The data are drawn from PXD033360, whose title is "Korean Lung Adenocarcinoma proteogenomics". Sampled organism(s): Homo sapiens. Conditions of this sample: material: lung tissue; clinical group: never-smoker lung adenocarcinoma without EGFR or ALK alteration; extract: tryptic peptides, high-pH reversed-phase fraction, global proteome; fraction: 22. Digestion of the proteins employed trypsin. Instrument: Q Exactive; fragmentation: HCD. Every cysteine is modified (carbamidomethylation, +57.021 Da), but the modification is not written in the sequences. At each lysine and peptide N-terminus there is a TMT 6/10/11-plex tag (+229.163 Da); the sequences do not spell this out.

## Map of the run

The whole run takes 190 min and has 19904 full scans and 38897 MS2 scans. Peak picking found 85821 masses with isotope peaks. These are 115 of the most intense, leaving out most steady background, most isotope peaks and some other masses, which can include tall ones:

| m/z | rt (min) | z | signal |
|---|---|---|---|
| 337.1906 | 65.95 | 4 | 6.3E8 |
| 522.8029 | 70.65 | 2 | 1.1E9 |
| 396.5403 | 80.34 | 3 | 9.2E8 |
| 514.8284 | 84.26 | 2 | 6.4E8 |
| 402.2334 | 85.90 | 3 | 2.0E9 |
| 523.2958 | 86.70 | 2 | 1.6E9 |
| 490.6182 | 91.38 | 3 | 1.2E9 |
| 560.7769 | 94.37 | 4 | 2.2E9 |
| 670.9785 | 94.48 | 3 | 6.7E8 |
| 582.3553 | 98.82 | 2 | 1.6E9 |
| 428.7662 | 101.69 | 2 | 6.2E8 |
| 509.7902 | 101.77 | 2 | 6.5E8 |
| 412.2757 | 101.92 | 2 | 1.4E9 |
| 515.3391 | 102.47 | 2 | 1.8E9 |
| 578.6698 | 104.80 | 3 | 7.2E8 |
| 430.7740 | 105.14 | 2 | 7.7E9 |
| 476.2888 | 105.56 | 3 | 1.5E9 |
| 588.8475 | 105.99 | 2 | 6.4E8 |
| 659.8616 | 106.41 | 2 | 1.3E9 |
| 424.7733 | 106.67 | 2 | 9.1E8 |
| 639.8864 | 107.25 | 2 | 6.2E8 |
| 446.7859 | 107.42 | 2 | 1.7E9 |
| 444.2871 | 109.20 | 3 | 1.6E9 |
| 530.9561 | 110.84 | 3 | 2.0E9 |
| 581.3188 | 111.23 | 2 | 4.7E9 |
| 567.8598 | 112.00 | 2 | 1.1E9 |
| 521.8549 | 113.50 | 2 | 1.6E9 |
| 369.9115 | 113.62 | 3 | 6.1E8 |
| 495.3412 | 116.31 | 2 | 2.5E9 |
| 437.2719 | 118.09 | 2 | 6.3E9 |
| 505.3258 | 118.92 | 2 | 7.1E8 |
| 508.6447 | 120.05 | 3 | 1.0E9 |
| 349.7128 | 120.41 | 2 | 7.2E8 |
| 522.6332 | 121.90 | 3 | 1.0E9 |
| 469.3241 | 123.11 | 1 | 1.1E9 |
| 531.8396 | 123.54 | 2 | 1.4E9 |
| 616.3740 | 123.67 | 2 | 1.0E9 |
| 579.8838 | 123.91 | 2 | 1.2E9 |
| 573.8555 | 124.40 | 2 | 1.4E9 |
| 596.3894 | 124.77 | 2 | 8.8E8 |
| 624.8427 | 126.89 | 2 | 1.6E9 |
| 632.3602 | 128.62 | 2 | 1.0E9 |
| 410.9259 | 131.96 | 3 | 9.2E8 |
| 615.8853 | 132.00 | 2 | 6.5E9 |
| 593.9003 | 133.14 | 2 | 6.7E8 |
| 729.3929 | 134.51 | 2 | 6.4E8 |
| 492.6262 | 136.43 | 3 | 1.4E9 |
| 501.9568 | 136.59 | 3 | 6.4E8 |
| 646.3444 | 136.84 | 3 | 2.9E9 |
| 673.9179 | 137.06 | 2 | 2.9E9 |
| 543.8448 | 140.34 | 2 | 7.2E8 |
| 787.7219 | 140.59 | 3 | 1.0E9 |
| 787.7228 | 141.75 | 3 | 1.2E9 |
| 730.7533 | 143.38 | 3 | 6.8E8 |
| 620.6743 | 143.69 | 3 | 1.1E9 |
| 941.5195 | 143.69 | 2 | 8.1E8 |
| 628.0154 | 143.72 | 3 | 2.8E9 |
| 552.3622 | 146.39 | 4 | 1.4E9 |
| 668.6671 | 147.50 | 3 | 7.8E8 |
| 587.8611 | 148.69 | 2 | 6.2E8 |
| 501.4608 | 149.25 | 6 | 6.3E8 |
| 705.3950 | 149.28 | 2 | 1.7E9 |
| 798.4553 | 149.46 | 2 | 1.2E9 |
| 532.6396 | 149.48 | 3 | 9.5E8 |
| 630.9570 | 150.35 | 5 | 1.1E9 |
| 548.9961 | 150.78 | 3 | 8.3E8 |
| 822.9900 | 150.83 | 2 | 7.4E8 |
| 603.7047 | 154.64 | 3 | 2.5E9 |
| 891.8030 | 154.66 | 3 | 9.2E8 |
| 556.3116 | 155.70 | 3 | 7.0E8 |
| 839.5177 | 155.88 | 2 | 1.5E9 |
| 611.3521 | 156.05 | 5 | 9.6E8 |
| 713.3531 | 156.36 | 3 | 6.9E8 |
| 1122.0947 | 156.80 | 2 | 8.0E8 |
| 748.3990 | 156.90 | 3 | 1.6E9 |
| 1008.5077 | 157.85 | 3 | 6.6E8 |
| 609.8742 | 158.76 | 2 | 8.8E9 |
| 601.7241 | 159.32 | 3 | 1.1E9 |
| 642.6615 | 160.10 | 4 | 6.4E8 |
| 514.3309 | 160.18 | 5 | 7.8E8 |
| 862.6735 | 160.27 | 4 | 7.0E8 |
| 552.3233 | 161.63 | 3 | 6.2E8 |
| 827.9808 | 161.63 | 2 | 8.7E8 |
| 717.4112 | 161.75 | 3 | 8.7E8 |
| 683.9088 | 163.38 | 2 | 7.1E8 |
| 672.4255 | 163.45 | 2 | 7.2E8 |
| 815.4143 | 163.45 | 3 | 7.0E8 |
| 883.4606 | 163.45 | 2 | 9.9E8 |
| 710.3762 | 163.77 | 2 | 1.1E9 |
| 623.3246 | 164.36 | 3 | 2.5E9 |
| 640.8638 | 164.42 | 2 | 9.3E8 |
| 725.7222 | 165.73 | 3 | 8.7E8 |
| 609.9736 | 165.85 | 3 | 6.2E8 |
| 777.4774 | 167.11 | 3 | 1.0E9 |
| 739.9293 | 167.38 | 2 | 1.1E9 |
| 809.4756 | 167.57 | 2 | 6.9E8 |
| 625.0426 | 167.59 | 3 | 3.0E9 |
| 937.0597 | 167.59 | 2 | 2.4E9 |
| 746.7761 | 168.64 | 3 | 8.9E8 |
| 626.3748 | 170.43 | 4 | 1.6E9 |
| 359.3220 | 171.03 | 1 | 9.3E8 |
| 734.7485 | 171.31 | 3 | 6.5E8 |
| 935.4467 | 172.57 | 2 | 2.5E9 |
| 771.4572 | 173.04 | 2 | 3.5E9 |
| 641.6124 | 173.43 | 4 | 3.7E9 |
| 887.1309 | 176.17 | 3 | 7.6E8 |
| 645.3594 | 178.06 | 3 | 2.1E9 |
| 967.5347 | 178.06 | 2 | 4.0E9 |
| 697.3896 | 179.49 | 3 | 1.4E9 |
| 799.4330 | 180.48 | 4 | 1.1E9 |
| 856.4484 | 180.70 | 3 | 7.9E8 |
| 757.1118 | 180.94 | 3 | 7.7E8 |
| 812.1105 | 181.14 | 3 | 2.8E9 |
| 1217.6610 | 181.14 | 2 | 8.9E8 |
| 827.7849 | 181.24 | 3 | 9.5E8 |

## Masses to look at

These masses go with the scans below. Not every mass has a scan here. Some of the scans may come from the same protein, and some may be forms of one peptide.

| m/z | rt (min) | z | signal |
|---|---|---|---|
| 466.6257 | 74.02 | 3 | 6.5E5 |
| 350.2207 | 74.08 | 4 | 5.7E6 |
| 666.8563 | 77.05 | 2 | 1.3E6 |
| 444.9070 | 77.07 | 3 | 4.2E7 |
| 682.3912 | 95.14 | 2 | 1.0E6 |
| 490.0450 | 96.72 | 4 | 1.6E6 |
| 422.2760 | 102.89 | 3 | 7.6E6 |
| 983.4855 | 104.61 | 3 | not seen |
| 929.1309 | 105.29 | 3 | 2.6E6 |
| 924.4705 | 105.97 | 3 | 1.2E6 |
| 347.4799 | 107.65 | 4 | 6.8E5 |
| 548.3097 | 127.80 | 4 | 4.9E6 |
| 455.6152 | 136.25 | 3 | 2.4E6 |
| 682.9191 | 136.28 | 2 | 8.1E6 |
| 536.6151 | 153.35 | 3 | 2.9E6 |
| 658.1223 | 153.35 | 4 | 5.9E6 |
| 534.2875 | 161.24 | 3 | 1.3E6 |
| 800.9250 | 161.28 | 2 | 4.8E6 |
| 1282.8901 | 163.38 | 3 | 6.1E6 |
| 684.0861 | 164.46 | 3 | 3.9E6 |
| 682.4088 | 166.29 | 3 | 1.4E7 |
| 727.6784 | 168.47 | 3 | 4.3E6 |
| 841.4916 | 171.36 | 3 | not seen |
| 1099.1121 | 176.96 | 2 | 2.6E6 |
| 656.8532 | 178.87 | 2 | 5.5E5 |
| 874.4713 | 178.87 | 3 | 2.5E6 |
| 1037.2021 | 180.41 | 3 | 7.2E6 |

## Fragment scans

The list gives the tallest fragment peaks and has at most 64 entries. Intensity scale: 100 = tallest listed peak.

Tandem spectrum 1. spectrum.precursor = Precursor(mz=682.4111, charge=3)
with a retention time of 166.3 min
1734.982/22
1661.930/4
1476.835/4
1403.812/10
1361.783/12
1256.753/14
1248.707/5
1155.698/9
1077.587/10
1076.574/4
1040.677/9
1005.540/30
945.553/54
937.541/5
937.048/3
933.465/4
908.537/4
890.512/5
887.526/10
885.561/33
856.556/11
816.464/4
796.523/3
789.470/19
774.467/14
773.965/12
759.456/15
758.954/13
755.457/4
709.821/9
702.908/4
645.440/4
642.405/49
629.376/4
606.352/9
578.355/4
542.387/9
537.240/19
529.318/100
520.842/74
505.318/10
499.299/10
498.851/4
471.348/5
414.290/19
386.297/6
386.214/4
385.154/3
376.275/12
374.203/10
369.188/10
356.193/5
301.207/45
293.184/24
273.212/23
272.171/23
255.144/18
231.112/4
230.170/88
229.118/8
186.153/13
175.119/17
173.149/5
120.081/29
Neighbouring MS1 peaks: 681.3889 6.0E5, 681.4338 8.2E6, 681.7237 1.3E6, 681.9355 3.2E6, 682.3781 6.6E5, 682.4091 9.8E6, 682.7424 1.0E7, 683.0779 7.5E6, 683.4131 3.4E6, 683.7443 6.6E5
Fragment assignments: {"y1 +R": 175.12, "y2 +P": 272.17, "y3 +N": 386.21, "y4 +L": 499.30, "y5 +K": 856.56, "y7 +AI": 1040.68, "y7++": 520.84, "y8 +D": 1155.70, "y8++": 578.36, "y9 +T": 1256.75, "y10 +F": 1403.81, "y11++ +L": 758.95, "y12++ +D": 816.46, "b1 +A": 301.21, "b2 +I": 414.29, "b3 +D": 529.32, "b4 +L": 642.41, "b5 +F": 789.47, "b6 +T": 890.51, "b7 +D": 1005.54, "b8 +A": 1076.57, "b10++ +IK": 773.97, "b12++ +LN": 887.53, "y2-NH3": 255.14, "y3-NH3": 369.19, "a1": 273.21, "a2": 386.30, "int(ID)": 229.12, "int(IK)": 471.35, "int(AIK)": 542.39, "immonium F": 120.08, "intact tag": 230.17, "y11++ isotope": 759.46, "b10++ isotope": 774.47}
First choice: AIDLFTDAIKLNPR
Conf.: 99%
Protein: Putative protein FAM10A5 (ST13P5, Q8NFI4) (or a close relative)

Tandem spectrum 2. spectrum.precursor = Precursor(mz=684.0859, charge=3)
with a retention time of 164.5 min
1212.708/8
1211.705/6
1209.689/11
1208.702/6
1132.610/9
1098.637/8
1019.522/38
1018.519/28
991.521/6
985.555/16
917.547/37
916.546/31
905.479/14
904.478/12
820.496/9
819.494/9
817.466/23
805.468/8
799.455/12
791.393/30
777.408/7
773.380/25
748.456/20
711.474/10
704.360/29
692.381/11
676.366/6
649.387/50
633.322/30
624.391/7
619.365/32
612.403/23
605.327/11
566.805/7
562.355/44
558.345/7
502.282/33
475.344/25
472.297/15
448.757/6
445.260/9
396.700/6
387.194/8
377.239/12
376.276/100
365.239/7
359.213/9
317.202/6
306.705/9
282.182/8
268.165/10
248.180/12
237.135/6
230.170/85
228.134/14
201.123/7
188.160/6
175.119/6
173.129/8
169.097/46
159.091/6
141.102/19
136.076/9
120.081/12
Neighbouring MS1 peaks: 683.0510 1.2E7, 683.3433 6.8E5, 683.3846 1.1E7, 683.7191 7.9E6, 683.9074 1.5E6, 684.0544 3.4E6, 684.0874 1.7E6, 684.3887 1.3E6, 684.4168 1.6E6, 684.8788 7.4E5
Fragment assignments: {"y1 +K": 376.28, "y2 +V": 475.34, "y3 +H": 612.40, "y3++": 306.71, "y4 +V": 711.47, "b1 +E": 359.21, "b2 +L": 472.30, "b3 +F": 619.37, "b5 +PT": 817.47, "b7 +PA": 985.56, "b8 +L": 1098.64, "b5-H2O": 799.46, "int(PAL)": 282.18, "immonium F": 120.08, "intact tag": 230.17}
First choice: ELFPTPALLQVHVK
Conf.: 99%
Protein: Zinc finger and BTB domain-containing protein 40 (ZBTB40, Q9NUA8)

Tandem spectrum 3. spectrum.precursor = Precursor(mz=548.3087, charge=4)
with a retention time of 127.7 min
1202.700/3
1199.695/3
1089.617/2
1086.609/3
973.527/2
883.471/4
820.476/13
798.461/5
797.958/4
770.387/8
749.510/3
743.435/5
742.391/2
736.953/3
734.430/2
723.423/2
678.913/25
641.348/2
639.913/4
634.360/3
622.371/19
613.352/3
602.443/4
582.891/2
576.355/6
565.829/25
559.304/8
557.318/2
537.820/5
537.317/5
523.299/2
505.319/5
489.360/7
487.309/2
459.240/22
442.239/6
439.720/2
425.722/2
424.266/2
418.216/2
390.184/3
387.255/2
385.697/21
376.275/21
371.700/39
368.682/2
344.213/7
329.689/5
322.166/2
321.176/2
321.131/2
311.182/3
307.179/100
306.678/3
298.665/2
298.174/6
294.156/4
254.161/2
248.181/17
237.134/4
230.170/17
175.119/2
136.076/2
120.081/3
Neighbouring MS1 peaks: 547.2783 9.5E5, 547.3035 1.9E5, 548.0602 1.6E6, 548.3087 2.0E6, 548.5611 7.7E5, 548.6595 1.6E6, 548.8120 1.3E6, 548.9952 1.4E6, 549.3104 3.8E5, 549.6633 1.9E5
Fragment assignments: {"y1 +K": 376.28, "y2 +E": 505.32, "y3 +A": 576.36, "y4 +F": 723.42, "y5 +P": 820.48, "y7++ +PR": 537.32, "y8++ +G": 565.83, "y9++ +L": 622.37, "y10++ +L": 678.91, "y11++ +E": 743.44, "b1 +N": 344.21, "b2 +D": 459.24, "y2-H2O": 487.31, "y8-NH3++": 557.32, "y11-H2O++": 734.43, "b4-CH4SO": 641.35, "b5-CH4SO": 770.39, "b6-CH4SO": 883.47, "int(GPR)": 311.18, "int(LGPR)": 424.27, "immonium F": 120.08, "intact tag": 230.17, "y7++ isotope": 537.82}
First choice: NDM[Oxidation]VELLGPRPFAEK
Conf.: 90%
Protein: Mitochondrial inner membrane m-AAA protease component AFG3L2 (AFG3L2, Q9Y4W6)

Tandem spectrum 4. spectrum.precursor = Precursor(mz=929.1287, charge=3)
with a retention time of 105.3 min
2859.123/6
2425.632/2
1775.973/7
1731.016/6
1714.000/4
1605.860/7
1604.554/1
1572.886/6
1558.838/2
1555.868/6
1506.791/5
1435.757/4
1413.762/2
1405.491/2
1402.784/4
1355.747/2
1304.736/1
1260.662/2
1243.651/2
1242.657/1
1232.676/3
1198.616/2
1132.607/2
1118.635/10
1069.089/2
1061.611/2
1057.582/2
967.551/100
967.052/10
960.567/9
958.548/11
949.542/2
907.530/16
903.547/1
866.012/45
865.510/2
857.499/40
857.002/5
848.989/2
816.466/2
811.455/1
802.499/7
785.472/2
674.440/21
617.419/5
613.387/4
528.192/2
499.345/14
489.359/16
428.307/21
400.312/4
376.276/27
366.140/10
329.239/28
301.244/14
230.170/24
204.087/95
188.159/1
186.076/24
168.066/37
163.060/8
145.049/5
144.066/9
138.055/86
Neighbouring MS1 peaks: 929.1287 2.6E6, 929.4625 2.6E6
Fragment assignments: {"y1 +K": 376.28, "y2 +L": 489.36, "y3 +Q": 617.42, "y4 +G": 674.44, "y5 +Q": 802.50, "y6 +T": 903.55, "y7 +G": 960.57, "y8 +T": 1061.61, "y9 +G": 1118.64, "y10 +N": 1232.68, "y12 +VA": 1402.78, "b1 +V": 329.24, "b2 +V": 428.31, "b3 +A": 499.35, "b4 +N": 613.39, "b9": 1057.58, "b11 +GQ": 1242.66, "b12 +L": 1355.75, "y5-NH3": 785.47, "b7-NH3": 811.46, "a1": 301.24, "a2": 400.31, "HexNAc fragment oxonium": 138.06, "HexNAc fragment oxonium": 144.07, "HexNAc-2H2O oxonium": 168.07, "HexNAc-H2O oxonium": 186.08, "HexNAc oxonium": 204.09, "HexHexNAc oxonium": 366.14, "Hex2HexNAc oxonium": 528.19, "Y0++": 866.01, "Y1++": 967.55, "Y2++": 1069.09, "Y0": 1731.02, "intact tag": 230.17}
First choice: VVAN[Glycan:HexNAc2Hex4]GTGTQGQLK
Conf.: 90%
Protein: Beta-glucuronidase (GUSB, P08236)

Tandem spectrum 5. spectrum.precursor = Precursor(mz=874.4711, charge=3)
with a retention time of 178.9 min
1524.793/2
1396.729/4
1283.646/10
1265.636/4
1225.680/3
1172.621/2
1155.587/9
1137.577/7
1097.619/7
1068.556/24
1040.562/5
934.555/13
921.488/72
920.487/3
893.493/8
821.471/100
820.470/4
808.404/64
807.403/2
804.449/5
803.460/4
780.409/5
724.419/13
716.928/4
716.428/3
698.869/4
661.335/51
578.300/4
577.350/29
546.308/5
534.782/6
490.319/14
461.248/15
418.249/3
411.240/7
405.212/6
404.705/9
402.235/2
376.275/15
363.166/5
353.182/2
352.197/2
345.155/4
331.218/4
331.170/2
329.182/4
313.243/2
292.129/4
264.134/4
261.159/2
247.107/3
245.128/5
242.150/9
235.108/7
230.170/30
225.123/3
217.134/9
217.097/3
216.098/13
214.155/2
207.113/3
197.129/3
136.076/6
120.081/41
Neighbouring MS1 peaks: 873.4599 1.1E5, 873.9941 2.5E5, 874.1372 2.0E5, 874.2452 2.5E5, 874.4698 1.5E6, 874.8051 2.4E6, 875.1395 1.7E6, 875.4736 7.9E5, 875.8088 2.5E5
Fragment assignments: {"y1 +K": 376.28, "y2 +N": 490.32, "y3 +S": 577.35, "y4 +F": 724.42, "y5 +P": 821.47, "y5++": 411.24, "y6 +L": 934.56, "y7 +Y": 1097.62, "y8 +Q": 1225.68, "b1 +T": 331.22, "b2 +S": 418.25, "b3 +Q": 546.31, "b4 +D": 661.34, "b5 +F": 808.40, "b6 +L": 921.49, "b7 +F": 1068.56, "b8 +S": 1155.59, "b9 +Q": 1283.65, "b10 +L": 1396.73, "b11 +Q": 1524.79, "y5-H2O": 803.46, "y5-NH3": 804.45, "y5-H2O++": 402.24, "b8-H2O": 1137.58, "b9-H2O": 1265.64, "a5": 780.41, "a6": 893.49, "a7": 1040.56, "int(FS-CO)": 207.11, "int(QL-CO)": 214.16, "int(SQ)": 216.10, "int(FS-H2O)": 217.10, "int(PF-CO)": 217.13, "int(FS)": 235.11, "int(QL)": 242.15, "int(PF)": 245.13, "int(FL)": 261.16, "int(QY-CO)": 264.13, "int(QY)": 292.13, "int(SQL)": 329.18, "int(FSQ-H2O)": 345.16, "int(FSQ)": 363.17, "int(LQY)": 405.21, "immonium F": 120.08, "immonium Y": 136.08, "intact tag": 230.17}
First choice: TSQDFLFSQLQYLPFSNK
Conf.: 99%
Protein: Nuclear pore complex protein Nup205 (NUP205, Q92621)

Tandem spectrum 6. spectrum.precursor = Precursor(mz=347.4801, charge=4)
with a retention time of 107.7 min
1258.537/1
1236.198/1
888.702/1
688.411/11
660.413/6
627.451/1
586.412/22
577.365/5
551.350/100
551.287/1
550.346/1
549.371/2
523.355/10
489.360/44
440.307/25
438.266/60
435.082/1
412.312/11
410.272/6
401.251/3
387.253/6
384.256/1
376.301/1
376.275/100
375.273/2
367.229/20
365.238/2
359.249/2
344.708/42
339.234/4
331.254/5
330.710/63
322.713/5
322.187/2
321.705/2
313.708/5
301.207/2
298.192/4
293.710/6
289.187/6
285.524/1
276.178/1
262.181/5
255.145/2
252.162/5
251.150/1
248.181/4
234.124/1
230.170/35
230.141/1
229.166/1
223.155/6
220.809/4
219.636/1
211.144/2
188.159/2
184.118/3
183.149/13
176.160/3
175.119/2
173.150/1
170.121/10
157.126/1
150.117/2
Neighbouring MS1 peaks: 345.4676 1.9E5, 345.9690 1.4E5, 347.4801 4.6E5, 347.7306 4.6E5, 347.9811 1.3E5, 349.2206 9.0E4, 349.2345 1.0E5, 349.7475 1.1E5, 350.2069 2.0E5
Fragment assignments: {"y1 +K": 376.28, "y2 +L": 489.36, "y3 +P": 586.41, "y3++": 293.71, "b1 +H": 367.23, "b1++": 184.12, "b2 +A": 438.27, "b2++": 219.64, "b3 +L": 551.35, "b3++": 276.18, "b4 +H": 688.41, "b4++": 344.71, "b4+++": 230.14, "b5++ +I": 401.25, "y1-NH3": 359.25, "a1": 339.23, "a2": 410.27, "a3": 523.36, "a4": 660.41, "int(IP-CO)": 183.15, "int(IP)": 211.14, "int(LH-CO)": 223.16, "int(LH)": 251.15, "int(ALH)": 322.19, "intact tag": 230.17}
First choice: HALHIPLK
Conf.: 99%
Protein: Adenylyltransferase and sulfurtransferase MOCS3 (MOCS3, O95396)

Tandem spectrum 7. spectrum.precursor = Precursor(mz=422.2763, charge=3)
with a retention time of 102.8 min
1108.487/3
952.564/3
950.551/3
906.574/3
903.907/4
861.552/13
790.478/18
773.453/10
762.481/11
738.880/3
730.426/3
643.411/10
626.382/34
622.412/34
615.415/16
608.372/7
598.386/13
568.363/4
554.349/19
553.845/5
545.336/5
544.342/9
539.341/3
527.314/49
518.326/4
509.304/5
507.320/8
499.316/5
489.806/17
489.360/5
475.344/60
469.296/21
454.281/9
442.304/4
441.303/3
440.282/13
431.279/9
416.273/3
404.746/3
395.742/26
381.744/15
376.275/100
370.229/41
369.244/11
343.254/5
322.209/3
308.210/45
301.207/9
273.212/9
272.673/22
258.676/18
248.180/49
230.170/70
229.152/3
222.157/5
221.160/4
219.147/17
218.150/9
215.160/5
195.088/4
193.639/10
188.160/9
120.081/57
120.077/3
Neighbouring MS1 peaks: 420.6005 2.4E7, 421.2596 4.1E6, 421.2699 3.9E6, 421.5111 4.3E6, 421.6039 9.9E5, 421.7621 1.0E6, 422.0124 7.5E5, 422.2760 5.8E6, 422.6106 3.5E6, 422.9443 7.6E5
Fragment assignments: {"y1 +K": 376.28, "y2 +V": 475.34, "y3 +F": 622.41, "y6++ +ASV": 440.28, "b1++ +R": 193.64, "b3 +AS": 544.34, "b3++": 272.67, "b4 +V": 643.41, "b4++": 322.21, "b5 +F": 790.48, "b5++": 395.74, "y6-H2O++": 431.28, "b3-NH3": 527.31, "b4-NH3": 626.38, "b5-NH3": 773.45, "a4": 615.42, "a5": 762.48, "prec-H2O+++": 416.27, "immonium F": 120.08, "intact tag": 230.17}
First choice: RASVFVK
Conf.: 95%
Protein: Putative protein FAM10A5 (ST13P5, Q8NFI4) (or a close relative)

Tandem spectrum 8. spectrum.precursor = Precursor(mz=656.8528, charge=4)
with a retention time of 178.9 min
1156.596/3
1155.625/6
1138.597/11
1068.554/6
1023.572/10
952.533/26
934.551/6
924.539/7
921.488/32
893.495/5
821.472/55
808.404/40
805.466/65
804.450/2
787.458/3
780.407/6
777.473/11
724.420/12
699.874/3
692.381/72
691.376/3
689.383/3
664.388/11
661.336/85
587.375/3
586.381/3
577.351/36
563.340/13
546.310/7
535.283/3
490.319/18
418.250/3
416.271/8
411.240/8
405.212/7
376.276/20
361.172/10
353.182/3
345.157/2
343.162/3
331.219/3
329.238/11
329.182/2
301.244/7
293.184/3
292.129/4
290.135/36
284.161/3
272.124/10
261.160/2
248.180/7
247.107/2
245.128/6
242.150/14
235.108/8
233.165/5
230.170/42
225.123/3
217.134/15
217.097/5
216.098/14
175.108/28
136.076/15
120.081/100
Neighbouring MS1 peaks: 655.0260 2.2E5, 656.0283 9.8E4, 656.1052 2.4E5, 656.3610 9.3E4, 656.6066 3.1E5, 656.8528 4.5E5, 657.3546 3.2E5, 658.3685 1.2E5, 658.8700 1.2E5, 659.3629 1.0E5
Fragment assignments: {"y1 +K": 376.28, "y2 +N": 490.32, "y3 +S": 577.35, "y4 +F": 724.42, "y5 +P": 821.47, "y5++": 411.24, "y6 +L": 934.55, "b1 +T": 331.22, "b2 +S": 418.25, "b3 +Q": 546.31, "b4 +D": 661.34, "b5 +F": 808.40, "b6 +L": 921.49, "b7 +F": 1068.55, "y5-NH3": 804.45, "a5": 780.41, "a6": 893.50, "int(SQ)": 216.10, "int(FS-H2O)": 217.10, "int(PF-CO)": 217.13, "int(FL-CO)": 233.17, "int(FS)": 235.11, "int(QL)": 242.15, "int(PF)": 245.13, "int(FL)": 261.16, "int(SQL)": 329.18, "immonium F": 120.08, "immonium Y": 136.08, "intact tag": 230.17}
First choice: TSQDFLFSQLQ[Deamidated]YLPFSNK isolated at M+2
Conf.: 45%
Other possibilities: TSQDFLFSQ[Deamidated]LQYLPFSNK isolated at M+2, 40%; TSQDFLFSQLQYLPFSNK isolated at M+3, 5%
Either deamidation, or the instrument picked a heavier isotope.
Protein: Nuclear pore complex protein Nup205 (NUP205, Q92621)

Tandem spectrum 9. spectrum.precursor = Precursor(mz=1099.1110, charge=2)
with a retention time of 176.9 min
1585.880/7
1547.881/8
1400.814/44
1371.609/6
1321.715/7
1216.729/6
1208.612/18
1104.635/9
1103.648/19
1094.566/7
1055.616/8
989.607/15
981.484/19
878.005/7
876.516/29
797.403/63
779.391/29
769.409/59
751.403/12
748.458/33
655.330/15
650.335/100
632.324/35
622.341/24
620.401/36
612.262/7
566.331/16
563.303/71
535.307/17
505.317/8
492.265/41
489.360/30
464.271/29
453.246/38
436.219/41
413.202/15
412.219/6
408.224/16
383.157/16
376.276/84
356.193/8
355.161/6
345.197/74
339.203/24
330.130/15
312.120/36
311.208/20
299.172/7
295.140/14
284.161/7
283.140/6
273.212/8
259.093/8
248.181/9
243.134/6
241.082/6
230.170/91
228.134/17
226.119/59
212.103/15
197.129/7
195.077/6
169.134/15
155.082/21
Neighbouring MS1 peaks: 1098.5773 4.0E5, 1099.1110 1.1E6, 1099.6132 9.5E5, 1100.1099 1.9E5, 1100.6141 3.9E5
Fragment assignments: {"y1 +K": 376.28, "y2 +L": 489.36, "y3 +M": 620.40, "y4 +Q": 748.46, "y5 +Q": 876.52, "y6 +L": 989.61, "y7 +N": 1103.65, "y8 +I": 1216.73, "y10 +PS": 1400.81, "y11 +F": 1547.88, "b1 +D": 345.20, "b2 +F": 492.27, "b3 +A": 563.30, "b4 +S": 650.34, "b5 +F": 797.40, "b7 +PS": 981.48, "b8 +I": 1094.57, "b9 +N": 1208.61, "b4-H2O": 632.32, "b5-H2O": 779.39, "a2": 464.27, "a3": 535.31, "a4": 622.34, "a5": 769.41, "int(IN)": 228.13, "int(NLQ)": 356.19, "int(PSIN)": 412.22, "intact tag": 230.17}
First choice: DFASFPSINLQQMLK
Conf.: 99%
Protein: Protein O-glucosyltransferase 3 (POGLUT3, Q7Z4H8)

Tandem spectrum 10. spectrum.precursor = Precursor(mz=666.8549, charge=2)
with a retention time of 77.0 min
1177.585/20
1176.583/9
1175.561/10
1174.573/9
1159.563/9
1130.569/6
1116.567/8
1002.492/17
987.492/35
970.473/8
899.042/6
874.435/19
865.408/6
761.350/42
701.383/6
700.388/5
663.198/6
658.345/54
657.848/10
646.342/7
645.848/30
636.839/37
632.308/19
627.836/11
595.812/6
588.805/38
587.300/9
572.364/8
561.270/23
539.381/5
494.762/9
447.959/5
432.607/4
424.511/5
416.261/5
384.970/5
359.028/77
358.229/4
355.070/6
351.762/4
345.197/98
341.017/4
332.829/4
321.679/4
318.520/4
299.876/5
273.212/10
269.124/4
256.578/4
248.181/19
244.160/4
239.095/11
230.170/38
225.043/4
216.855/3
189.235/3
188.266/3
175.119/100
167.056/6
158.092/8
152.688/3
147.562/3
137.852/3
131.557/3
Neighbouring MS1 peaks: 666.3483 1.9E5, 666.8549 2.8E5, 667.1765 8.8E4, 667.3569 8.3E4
Fragment assignments: {"y1 +R": 175.12, "y4 +LQR": 572.36, "y8++": 494.76, "b1 +D": 345.20, "b3 +SE": 561.27, "b4 +A": 632.31, "b5 +E": 761.35, "b6 +L": 874.44, "b7 +Q": 1002.49, "y1-NH3": 158.09, "prec-H2O++": 657.85, "prec-NH3++": 658.35, "intact tag": 230.17}
First choice: DSEAELQRR
Conf.: 98%
Protein: Septin-7 (SEPTIN7, Q16181)

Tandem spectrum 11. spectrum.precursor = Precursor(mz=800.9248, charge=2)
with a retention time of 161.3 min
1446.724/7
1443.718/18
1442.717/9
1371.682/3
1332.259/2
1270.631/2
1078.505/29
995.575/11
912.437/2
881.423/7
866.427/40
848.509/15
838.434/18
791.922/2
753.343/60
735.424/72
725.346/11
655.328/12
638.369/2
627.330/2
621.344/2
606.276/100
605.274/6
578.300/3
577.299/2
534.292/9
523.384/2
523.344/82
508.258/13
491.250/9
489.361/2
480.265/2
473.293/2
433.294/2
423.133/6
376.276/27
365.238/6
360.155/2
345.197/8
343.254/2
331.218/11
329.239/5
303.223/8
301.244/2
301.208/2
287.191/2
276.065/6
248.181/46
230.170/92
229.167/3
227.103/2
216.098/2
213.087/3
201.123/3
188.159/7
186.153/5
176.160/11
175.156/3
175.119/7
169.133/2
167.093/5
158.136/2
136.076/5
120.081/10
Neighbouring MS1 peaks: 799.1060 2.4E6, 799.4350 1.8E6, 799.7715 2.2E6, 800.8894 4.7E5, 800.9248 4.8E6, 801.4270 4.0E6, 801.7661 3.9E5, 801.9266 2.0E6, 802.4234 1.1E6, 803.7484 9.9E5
Fragment assignments: {"y1 +K": 376.28, "y2 +F": 523.34, "y3 +D": 638.37, "y4 +P": 735.42, "y5 +L": 848.51, "y6 +F": 995.58, "y8 +CD": 1270.63, "b1 +T": 331.22, "b2 +C": 491.25, "b3 +D": 606.28, "b4 +F": 753.34, "b5 +L": 866.43, "b7 +PD": 1078.51, "y3-NH3": 621.34, "a1": 303.22, "a4": 725.35, "a5": 838.43, "prec-H2O++": 791.92, "int(PD)": 213.09, "int(CD)": 276.07, "int(PDF)": 360.16, "int(CDF)": 423.13, "immonium F": 120.08, "intact tag": 230.17}
First choice: TCDFLPDFK
Conf.: 99%
Protein: Serpin B8 (SERPINB8, P50452)

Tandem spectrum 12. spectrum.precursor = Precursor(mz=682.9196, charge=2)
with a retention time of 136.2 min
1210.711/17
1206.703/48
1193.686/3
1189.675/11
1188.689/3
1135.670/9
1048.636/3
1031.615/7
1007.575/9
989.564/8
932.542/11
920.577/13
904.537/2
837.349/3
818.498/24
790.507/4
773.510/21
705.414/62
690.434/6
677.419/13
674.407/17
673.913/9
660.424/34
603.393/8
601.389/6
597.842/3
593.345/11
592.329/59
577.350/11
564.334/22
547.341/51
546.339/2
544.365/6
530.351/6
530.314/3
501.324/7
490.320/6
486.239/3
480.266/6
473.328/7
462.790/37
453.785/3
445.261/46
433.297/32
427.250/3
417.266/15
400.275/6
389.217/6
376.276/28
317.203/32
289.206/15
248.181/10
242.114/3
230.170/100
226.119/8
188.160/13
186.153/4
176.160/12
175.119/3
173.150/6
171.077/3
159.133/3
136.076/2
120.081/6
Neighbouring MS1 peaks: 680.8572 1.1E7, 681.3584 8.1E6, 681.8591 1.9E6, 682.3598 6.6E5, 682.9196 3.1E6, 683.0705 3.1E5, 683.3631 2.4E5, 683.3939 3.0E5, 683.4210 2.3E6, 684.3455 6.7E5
Fragment assignments: {"y1 +K": 376.28, "y2 +G": 433.30, "y3 +N": 547.34, "y4 +I": 660.42, "y5 +L": 773.51, "y6 +F": 920.58, "y7 +Q": 1048.64, "b1 +S": 317.20, "b2 +Q": 445.26, "b3 +F": 592.33, "b4 +L": 705.41, "b5 +I": 818.50, "b6 +N": 932.54, "b7 +G": 989.56, "y3-NH3": 530.31, "y7-NH3": 1031.62, "b2-H2O": 427.25, "a1": 289.21, "a2": 417.27, "a3": 564.33, "a4": 677.42, "a5": 790.51, "prec-H2O++": 673.91, "prec-NH3++": 674.41, "int(QFL)": 389.22, "immonium F": 120.08, "intact tag": 230.17}
First choice: SQFLINGK
Conf.: 99%
Protein: Beta-glucuronidase (GUSB, P08236)

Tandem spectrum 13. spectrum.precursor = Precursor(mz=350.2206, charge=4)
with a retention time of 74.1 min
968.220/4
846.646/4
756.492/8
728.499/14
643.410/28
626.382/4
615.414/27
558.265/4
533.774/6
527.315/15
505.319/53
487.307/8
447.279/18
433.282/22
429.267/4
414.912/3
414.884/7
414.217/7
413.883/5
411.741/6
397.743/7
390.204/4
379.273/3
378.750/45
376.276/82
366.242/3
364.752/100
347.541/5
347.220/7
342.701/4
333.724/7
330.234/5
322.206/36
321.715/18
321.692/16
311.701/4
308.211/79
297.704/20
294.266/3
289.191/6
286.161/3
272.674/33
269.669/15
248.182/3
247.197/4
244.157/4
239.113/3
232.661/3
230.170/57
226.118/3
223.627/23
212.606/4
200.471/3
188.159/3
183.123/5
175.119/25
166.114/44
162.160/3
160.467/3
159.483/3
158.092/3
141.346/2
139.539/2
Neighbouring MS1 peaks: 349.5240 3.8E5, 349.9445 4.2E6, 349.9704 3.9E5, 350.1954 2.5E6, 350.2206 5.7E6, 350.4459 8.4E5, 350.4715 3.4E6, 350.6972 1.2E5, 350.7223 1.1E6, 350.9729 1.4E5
Fragment assignments: {"y1 +K": 376.28, "y2 +E": 505.32, "y3++ +H": 321.69, "b3++ +RTG": 272.67, "b4 +V": 643.41, "b4++": 322.21, "b5 +I": 756.49, "b5++": 378.75, "b6++ +H": 447.28, "y2-H2O": 487.31, "y2-H2O++": 244.16, "b3-NH3": 527.32, "b4-NH3": 626.38, "a4": 615.41, "a5": 728.50, "intact tag": 230.17}
First choice: RTGVIHEK
Conf.: 99%
Protein: Protein PRRC1 (PRRC1, Q96M27)

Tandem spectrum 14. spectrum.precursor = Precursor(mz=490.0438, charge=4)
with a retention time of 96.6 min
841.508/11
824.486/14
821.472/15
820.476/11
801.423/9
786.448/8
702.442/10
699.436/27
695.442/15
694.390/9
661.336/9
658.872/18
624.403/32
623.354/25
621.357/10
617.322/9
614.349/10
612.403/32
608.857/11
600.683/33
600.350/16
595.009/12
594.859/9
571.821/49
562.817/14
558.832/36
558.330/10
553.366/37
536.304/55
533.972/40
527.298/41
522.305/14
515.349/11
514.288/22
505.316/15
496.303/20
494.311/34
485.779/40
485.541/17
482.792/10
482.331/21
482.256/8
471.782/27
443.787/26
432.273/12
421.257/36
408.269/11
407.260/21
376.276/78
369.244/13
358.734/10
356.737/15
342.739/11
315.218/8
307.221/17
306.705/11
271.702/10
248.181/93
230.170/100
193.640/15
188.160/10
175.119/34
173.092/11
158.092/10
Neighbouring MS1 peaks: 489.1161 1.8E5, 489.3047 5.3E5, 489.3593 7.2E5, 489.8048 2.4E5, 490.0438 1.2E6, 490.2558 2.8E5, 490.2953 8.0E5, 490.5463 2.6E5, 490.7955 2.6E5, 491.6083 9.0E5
Fragment assignments: {"y1 +K": 376.28, "y3++ +PR": 315.22, "y4++ +S": 358.73, "y5++ +V": 408.27, "y6++ +A": 443.79, "y7++ +T": 494.31, "y8++ +E": 558.83, "y9++ +E": 623.35, "y10++ +A": 658.87, "y11++ +A": 694.39, "y13++ +LA": 786.45, "b1++ +R": 193.64, "b5++": 356.74, "b6 +E": 841.51, "b6++": 421.26, "b7++ +E": 485.78, "b8++ +T": 536.30, "b9++ +A": 571.82, "b10++ +V": 621.36, "y2-NH3": 515.35, "y3-NH3": 612.40, "y3-NH3++": 306.71, "y4-NH3": 699.44, "y9-H2O++": 614.35, "b2-NH3": 482.33, "b3-NH3": 553.37, "b4-NH3": 624.40, "b5-NH3": 695.44, "b6-NH3": 824.49, "b8-H2O++": 527.30, "b9-H2O++": 562.82, "prec-H2O++++": 485.54, "int(TA)": 173.09, "intact tag": 230.17}
First choice: RLAAAEETAVSPRK
Conf.: 99%
Protein: Protein PAXX (PAXX, Q9BUH6)

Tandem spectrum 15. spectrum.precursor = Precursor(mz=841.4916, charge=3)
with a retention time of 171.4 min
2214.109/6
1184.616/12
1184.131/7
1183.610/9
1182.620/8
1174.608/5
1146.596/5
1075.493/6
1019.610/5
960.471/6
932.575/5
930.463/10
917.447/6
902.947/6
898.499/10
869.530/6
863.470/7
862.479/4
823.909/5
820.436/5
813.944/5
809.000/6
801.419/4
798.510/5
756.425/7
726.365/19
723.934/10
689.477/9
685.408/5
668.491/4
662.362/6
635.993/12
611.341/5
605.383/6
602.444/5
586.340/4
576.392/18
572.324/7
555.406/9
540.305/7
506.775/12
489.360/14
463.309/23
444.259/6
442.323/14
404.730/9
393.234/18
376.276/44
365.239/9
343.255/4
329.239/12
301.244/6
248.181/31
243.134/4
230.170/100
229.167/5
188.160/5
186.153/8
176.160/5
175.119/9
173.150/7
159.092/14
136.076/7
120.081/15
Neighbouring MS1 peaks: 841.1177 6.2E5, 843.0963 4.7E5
Fragment assignments: {"y1 +R": 175.12, "y4 +PAT": 444.26, "y6 +AF": 662.36, "y8 +VT": 862.48, "y11++ +EYK": 756.43, "y12++ +D": 813.94, "b1 +V": 329.24, "b2 +L": 442.32, "b3 +L": 555.41, "b4 +L": 668.49, "a1": 301.24, "immonium F": 120.08, "immonium Y": 136.08, "intact tag": 230.17}
First choice: VLLLIDDEYKVTAFPATR
Conf.: 99%
Protein: ER membrane protein complex subunit 1 (EMC1, Q8N766)

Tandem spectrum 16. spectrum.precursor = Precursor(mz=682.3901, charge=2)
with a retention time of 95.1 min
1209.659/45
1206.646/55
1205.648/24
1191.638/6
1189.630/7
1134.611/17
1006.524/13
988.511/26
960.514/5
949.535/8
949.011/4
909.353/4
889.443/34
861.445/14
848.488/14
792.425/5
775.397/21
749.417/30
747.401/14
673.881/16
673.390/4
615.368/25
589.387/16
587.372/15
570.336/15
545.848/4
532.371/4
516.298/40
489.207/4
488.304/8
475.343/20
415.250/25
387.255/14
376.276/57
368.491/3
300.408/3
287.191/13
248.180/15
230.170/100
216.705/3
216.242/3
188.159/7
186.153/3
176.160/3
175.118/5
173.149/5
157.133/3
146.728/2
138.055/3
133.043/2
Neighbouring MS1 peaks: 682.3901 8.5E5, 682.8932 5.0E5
Fragment assignments: {"y1 +K": 376.28, "y2 +V": 475.34, "y3 +N": 589.39, "y4 +C": 749.42, "y5 +V": 848.49, "y6 +T": 949.54, "b1 +G": 287.19, "b2 +Q": 415.25, "b3 +T": 516.30, "b4 +V": 615.37, "b5 +C": 775.40, "b6 +N": 889.44, "b7 +V": 988.51, "a2": 387.26, "a3": 488.30, "a4": 587.37, "a5": 747.40, "a6": 861.45, "a7": 960.51, "prec-H2O++": 673.39, "prec-NH3++": 673.88, "immonium C(cam)": 133.04, "intact tag": 230.17}
First choice: GQTVCNVK
Conf.: 99%
Protein: Nuclear pore complex protein Nup205 (NUP205, Q92621)

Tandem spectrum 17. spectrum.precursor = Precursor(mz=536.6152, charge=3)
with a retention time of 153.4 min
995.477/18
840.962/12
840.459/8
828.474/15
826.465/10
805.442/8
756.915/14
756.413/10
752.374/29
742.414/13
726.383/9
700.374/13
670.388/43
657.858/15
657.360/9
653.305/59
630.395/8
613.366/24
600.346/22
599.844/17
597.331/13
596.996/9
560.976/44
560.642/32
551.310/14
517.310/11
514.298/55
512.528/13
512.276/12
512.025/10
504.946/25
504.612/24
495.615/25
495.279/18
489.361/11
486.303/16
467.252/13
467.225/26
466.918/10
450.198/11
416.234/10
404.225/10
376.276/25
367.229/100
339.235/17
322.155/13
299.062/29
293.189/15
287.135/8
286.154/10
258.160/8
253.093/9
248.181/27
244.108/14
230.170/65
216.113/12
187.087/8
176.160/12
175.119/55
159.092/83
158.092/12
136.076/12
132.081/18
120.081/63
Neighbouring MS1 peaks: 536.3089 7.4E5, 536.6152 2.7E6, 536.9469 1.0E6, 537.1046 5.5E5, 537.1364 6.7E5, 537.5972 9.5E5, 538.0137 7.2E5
Fragment assignments: {"y1 +R": 175.12, "y3 +YE": 467.23, "y4 +W": 653.31, "y5 +V": 752.37, "y7 +GW": 995.48, "b1 +H": 367.23, "b2 +F": 514.30, "b3 +V": 613.37, "b4 +G": 670.39, "y1-NH3": 158.09, "y2-H2O": 286.15, "y2-NH3": 287.14, "y3-NH3": 450.20, "a1": 339.24, "a2": 486.30, "int(GW-CO)": 216.11, "int(GW)": 244.11, "immonium F": 120.08, "immonium Y": 136.08, "immonium W": 159.09, "intact tag": 230.17}
First choice: HFVGWVWYER
Conf.: 99%
Protein: Beta-glucuronidase (GUSB, P08236)

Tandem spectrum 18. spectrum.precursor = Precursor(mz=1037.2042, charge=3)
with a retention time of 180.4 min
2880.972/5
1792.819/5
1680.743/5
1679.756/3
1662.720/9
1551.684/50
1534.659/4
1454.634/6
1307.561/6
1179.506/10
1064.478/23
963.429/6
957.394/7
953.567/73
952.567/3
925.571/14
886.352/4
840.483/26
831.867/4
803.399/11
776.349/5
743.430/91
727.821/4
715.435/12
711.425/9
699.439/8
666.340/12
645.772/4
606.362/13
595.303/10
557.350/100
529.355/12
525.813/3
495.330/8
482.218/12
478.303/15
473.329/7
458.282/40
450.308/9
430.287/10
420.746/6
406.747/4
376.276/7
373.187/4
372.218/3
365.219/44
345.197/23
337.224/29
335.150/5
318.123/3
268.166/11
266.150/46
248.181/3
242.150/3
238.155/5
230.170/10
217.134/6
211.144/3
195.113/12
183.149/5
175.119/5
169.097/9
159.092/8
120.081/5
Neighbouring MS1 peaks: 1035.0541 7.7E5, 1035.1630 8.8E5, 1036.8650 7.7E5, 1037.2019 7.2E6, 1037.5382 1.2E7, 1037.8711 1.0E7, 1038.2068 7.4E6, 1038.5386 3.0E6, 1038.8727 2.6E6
Fragment assignments: {"y1 +R": 175.12, "y2 +C": 335.15, "y3 +F": 482.22, "y4 +L": 595.30, "y5 +A": 666.34, "y6 +H": 803.40, "y7 +C": 963.43, "y8 +T": 1064.48, "y9 +D": 1179.51, "y10 +Q": 1307.56, "y11 +F": 1454.63, "y11++": 727.82, "y12 +P": 1551.68, "y12++": 776.35, "y13 +Q": 1679.76, "y14 +L": 1792.82, "b1 +D": 345.20, "b2 +L": 458.28, "b3 +V": 557.35, "b4 +W": 743.43, "b5 +P": 840.48, "b6 +L": 953.57, "y2-NH3": 318.12, "y10-NH3++": 645.77, "y12-NH3": 1534.66, "y13-NH3": 1662.72, "y13-NH3++": 831.87, "a2": 430.29, "a3": 529.36, "a4": 715.44, "a6": 925.57, "int(PA)": 169.10, "int(PL-CO)": 183.15, "int(PP)": 195.11, "int(PL)": 211.14, "int(LQ)": 242.15, "int(PPA)": 266.15, "int(PAV)": 268.17, "int(PPAV)": 365.22, "int(QPF)": 373.19, "int(PPAVL)": 478.30, "int(PPAVLQ)": 606.36, "immonium F": 120.08, "immonium W": 159.09, "intact tag": 230.17}
First choice: DLVWPLPPAVLQPFQDTCHALFCR
Conf.: 99%
Protein: Unconventional myosin-Ig (MYO1G, B0I1T2)

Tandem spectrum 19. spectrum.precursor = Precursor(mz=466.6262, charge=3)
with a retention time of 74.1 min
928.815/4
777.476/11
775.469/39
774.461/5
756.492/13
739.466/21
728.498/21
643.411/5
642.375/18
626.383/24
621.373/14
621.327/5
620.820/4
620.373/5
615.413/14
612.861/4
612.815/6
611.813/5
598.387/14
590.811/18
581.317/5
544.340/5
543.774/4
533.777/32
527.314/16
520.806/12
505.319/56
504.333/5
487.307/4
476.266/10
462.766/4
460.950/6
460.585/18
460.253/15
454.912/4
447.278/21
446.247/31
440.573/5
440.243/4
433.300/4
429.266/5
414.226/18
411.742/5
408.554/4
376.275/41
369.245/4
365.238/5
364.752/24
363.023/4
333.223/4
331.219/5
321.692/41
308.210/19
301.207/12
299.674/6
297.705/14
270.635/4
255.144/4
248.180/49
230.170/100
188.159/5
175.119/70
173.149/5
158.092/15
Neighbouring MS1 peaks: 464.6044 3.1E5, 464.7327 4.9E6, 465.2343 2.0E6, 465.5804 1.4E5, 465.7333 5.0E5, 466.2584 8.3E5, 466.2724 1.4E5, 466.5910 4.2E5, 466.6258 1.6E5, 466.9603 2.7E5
The same neutral mass as scan 13, in a different charge state and at about the same time. The peaks in common include that scan's b4, b5, b6++, y1, y2 and y3++.
Fragment assignments: {"y1 +K": 376.28, "y2 +E": 505.32, "y3 +H": 642.38, "y3++": 321.69, "b3 +RTG": 544.34, "b4 +V": 643.41, "b5 +I": 756.49, "b6++ +H": 447.28, "y2-H2O": 487.31, "b3-NH3": 527.31, "b4-NH3": 626.38, "b5-NH3": 739.47, "a4": 615.41, "a5": 728.50, "prec-NH3+++": 460.95, "intact tag": 230.17}
First choice: RTGVIHEK
Conf.: 95%
Protein: Protein PRRC1 (PRRC1, Q96M27)

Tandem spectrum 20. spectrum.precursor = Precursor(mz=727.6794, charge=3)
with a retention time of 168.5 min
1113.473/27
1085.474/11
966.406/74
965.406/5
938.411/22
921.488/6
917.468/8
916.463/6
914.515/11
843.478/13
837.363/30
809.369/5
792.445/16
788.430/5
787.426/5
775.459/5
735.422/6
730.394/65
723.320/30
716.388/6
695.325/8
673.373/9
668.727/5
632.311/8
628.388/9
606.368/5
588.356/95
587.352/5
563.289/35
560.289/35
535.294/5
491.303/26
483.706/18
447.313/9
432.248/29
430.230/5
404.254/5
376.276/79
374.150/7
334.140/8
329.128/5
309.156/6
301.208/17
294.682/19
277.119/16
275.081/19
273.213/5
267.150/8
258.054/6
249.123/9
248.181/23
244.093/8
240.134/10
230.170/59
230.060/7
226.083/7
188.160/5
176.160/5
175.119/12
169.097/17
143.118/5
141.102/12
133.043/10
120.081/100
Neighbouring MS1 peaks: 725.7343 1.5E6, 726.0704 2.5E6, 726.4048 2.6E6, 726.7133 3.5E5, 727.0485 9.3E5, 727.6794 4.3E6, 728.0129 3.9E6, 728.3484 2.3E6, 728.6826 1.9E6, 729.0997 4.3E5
Fragment assignments: {"y1 +K": 376.28, "y2 +D": 491.30, "y3 +P": 588.36, "y3++": 294.68, "y4 +F": 735.42, "y5 +G": 792.45, "y6 +E": 921.49, "b1 +A": 301.21, "b2 +M": 432.25, "b3 +M": 563.29, "b4 +C": 723.32, "b5 +N": 837.36, "b6 +E": 966.41, "b7 +F": 1113.47, "a1": 273.21, "a2": 404.25, "a3": 535.29, "a4": 695.33, "a5": 809.37, "a6": 938.41, "a7": 1085.47, "int(NE-H2O)": 226.08, "int(NE)": 244.09, "int(EF-CO)": 249.12, "int(CN)": 275.08, "int(EF)": 277.12, "int(FEG)": 334.14, "immonium F": 120.08, "immonium C(cam)": 133.04, "intact tag": 230.17}
First choice: AMMCNEFFEGFPDK
Conf.: 99%
Protein: Protein S100-A4 (S100A4, P26447)

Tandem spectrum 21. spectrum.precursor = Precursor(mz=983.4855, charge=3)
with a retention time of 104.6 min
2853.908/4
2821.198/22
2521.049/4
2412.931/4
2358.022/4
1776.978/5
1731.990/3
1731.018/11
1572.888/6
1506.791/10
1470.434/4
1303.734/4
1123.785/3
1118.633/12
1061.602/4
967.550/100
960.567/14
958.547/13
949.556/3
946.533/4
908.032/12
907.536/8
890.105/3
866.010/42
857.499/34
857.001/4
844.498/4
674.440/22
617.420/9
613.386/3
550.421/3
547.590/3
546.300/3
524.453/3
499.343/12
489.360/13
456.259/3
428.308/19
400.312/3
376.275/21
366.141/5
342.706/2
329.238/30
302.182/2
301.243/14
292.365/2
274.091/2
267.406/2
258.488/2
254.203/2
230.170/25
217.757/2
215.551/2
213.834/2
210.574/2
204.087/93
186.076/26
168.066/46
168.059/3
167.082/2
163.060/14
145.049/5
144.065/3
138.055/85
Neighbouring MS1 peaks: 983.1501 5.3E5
Fragment assignments: {"y1 +K": 376.28, "y2 +L": 489.36, "y3 +Q": 617.42, "y4 +G": 674.44, "y7 +GTQ": 960.57, "y9 +GT": 1118.63, "b1 +V": 329.24, "b2 +V": 428.31, "b3 +A": 499.34, "b4 +N": 613.39, "a1": 301.24, "a2": 400.31, "HexNAc fragment oxonium": 138.06, "HexNAc fragment oxonium": 144.07, "HexNAc-2H2O oxonium": 168.07, "HexNAc-H2O oxonium": 186.08, "HexNAc oxonium": 204.09, "HexHexNAc oxonium": 366.14, "Y0++": 866.01, "Y1++": 967.55, "Y0": 1731.02, "intact tag": 230.17}
First choice: VVAN[Glycan:HexNAc2Hex5]GTGTQGQLK isolated at M+1
Conf.: 90%
Protein: Beta-glucuronidase (GUSB, P08236)

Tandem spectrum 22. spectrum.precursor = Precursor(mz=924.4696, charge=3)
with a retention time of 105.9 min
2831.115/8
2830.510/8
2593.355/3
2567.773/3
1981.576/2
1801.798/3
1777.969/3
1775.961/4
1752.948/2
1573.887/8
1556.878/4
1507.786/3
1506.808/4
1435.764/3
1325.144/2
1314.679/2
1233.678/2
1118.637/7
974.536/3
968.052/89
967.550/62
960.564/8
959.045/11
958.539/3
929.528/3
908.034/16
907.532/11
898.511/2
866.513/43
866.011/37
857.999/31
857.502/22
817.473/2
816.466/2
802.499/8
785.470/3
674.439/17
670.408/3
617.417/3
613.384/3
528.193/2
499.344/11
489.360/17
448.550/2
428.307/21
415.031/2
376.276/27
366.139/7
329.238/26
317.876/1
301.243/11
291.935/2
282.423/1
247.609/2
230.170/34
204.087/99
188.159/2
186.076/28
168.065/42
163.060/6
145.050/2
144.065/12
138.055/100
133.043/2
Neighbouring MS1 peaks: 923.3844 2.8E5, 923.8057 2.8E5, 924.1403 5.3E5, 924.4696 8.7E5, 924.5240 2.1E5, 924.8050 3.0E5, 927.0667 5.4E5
Fragment assignments: {"y1 +K": 376.28, "y2 +L": 489.36, "y3 +Q": 617.42, "y4 +G": 674.44, "y5 +Q": 802.50, "y7 +GT": 960.56, "y9 +GT": 1118.64, "b1 +V": 329.24, "b2 +V": 428.31, "b3 +A": 499.34, "b4 +N": 613.38, "b5 +G": 670.41, "b8 +TGT": 929.53, "y5-NH3": 785.47, "a1": 301.24, "HexNAc fragment oxonium": 138.06, "HexNAc fragment oxonium": 144.07, "HexNAc-2H2O oxonium": 168.07, "HexNAc-H2O oxonium": 186.08, "HexNAc oxonium": 204.09, "HexHexNAc oxonium": 366.14, "Hex2HexNAc oxonium": 528.19, "Y0++": 866.01, "Y1++": 967.55, "intact tag": 230.17, "Y0++ isotope": 866.51, "Y1++ isotope": 968.05}
First choice: VVANGTGTQGQLK with an N-glycan of about 1038 Da, composition not settled, taking the precursor as the M+2 isotope peak
Conf.: 90%
Protein: Beta-glucuronidase (GUSB, P08236)

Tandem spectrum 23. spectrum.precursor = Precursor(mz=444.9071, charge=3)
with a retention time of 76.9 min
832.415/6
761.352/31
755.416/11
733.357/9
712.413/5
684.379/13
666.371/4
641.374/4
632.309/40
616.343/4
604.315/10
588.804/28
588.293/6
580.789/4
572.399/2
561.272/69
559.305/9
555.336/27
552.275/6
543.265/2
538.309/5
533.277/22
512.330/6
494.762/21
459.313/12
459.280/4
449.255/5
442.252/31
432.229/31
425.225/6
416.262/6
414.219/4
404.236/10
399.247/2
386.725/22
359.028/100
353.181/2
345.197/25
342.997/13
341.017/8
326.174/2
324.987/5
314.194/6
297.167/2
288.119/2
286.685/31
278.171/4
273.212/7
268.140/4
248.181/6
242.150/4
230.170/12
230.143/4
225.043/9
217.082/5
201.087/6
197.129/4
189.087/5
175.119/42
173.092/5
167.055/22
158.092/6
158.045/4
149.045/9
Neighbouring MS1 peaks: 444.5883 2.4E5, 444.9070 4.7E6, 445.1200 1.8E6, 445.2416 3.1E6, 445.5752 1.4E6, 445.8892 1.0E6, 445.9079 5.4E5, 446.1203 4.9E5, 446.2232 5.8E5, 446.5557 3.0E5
Same neutral mass as scan 10, at another charge and at about the same time. Recurring here: scan 10's b1, b3, b4, b5, y1 and y8++.
Fragment assignments: {"y1 +R": 175.12, "y3 +QR": 459.28, "y3++": 230.14, "y4++ +L": 286.69, "y6++ +AE": 386.73, "y8++ +SE": 494.76, "b1 +D": 345.20, "b2 +S": 432.23, "b3 +E": 561.27, "b4 +A": 632.31, "b5 +E": 761.35, "y1-NH3": 158.09, "y2-NH3": 314.19, "y3-NH3": 442.25, "y4-NH3": 555.34, "y4-NH3++": 278.17, "y5-NH3": 684.38, "y6-NH3": 755.42, "b2-H2O": 414.22, "b3-H2O": 543.27, "a2": 404.24, "a3": 533.28, "a4": 604.32, "a5": 733.36, "int(EA-CO)": 173.09, "int(SE-CO)": 189.09, "int(EA)": 201.09, "int(SE)": 217.08, "int(LQ)": 242.15, "int(SEA)": 288.12, "intact tag": 230.17}
First choice: DSEAELQRR
Conf.: 99%
Protein: Septin-7 (SEPTIN7, Q16181)

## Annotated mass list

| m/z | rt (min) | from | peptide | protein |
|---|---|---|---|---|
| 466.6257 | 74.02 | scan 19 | RTGVIHEK | PRRC1 |
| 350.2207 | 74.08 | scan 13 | RTGVIHEK | PRRC1 |
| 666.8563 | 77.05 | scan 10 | DSEAELQRR | SEPTIN7 |
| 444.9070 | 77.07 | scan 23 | DSEAELQRR | SEPTIN7 |
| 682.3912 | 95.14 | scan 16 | GQTVCNVK | NUP205 |
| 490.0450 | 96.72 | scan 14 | RLAAAEETAVSPRK | PAXX |
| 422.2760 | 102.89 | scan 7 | RASVFVK | ST13P5 (or a close relative) |
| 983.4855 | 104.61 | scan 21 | VVAN[Glycan:HexNAc2Hex5]GTGTQGQLK isolated at M+1 | GUSB |
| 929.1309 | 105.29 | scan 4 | VVAN[Glycan:HexNAc2Hex4]GTGTQGQLK | GUSB |
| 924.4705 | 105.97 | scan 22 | VVANGTGTQGQLK carrying about 1038 Da of N-glycan of unsettled composition, taking the precursor as the M+2 isotope peak | GUSB |
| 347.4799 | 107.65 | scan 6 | HALHIPLK | MOCS3 |
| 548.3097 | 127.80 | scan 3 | NDM[Oxidation]VELLGPRPFAEK | AFG3L2 |
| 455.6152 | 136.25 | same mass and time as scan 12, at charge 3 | SQFLINGK | GUSB |
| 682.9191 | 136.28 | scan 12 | SQFLINGK | GUSB |
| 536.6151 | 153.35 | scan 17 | HFVGWVWYER | GUSB |
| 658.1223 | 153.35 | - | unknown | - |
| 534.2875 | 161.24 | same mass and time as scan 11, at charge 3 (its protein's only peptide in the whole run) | TCDFLPDFK | SERPINB8 (rests on one peptide) |
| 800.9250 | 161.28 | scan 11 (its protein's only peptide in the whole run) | TCDFLPDFK | SERPINB8 (rests on one peptide) |
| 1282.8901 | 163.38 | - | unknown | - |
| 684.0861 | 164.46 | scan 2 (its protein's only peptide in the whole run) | ELFPTPALLQVHVK | ZBTB40 (rests on one peptide) |
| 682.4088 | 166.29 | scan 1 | AIDLFTDAIKLNPR | ST13P5 (or a close relative) |
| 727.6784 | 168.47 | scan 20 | AMMCNEFFEGFPDK | S100A4 |
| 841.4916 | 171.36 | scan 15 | VLLLIDDEYKVTAFPATR | EMC1 |
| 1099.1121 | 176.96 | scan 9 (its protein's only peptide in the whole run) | DFASFPSINLQQMLK | POGLUT3 (rests on one peptide) |
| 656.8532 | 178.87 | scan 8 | TSQDFLFSQLQ[Deamidated]YLPFSNK isolated at M+2 (uncertain) | NUP205 |
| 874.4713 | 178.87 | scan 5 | TSQDFLFSQLQYLPFSNK | NUP205 |
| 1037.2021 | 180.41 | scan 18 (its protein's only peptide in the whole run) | DLVWPLPPAVLQPFQDTCHALFCR | MYO1G (rests on one peptide) |

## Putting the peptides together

- Scans 1 and 7: 2 peptides of Putative protein FAM10A5 (ST13P5, Q8NFI4). These scans cover residues 133-146 and 154-160 of its 369 residues. Each could also come from a close relative.
- Scans 4, 12, 17, 21 and 22: 3 peptides of Beta-glucuronidase (GUSB, P08236). These scans cover residues 94-103, 269-281 and 334-341 of its 651 residues.
- Scans 5, 8 and 16: 2 peptides of Nuclear pore complex protein Nup205 (NUP205, Q92621). These scans cover residues 1086-1103 and 1223-1230 of its 2012 residues.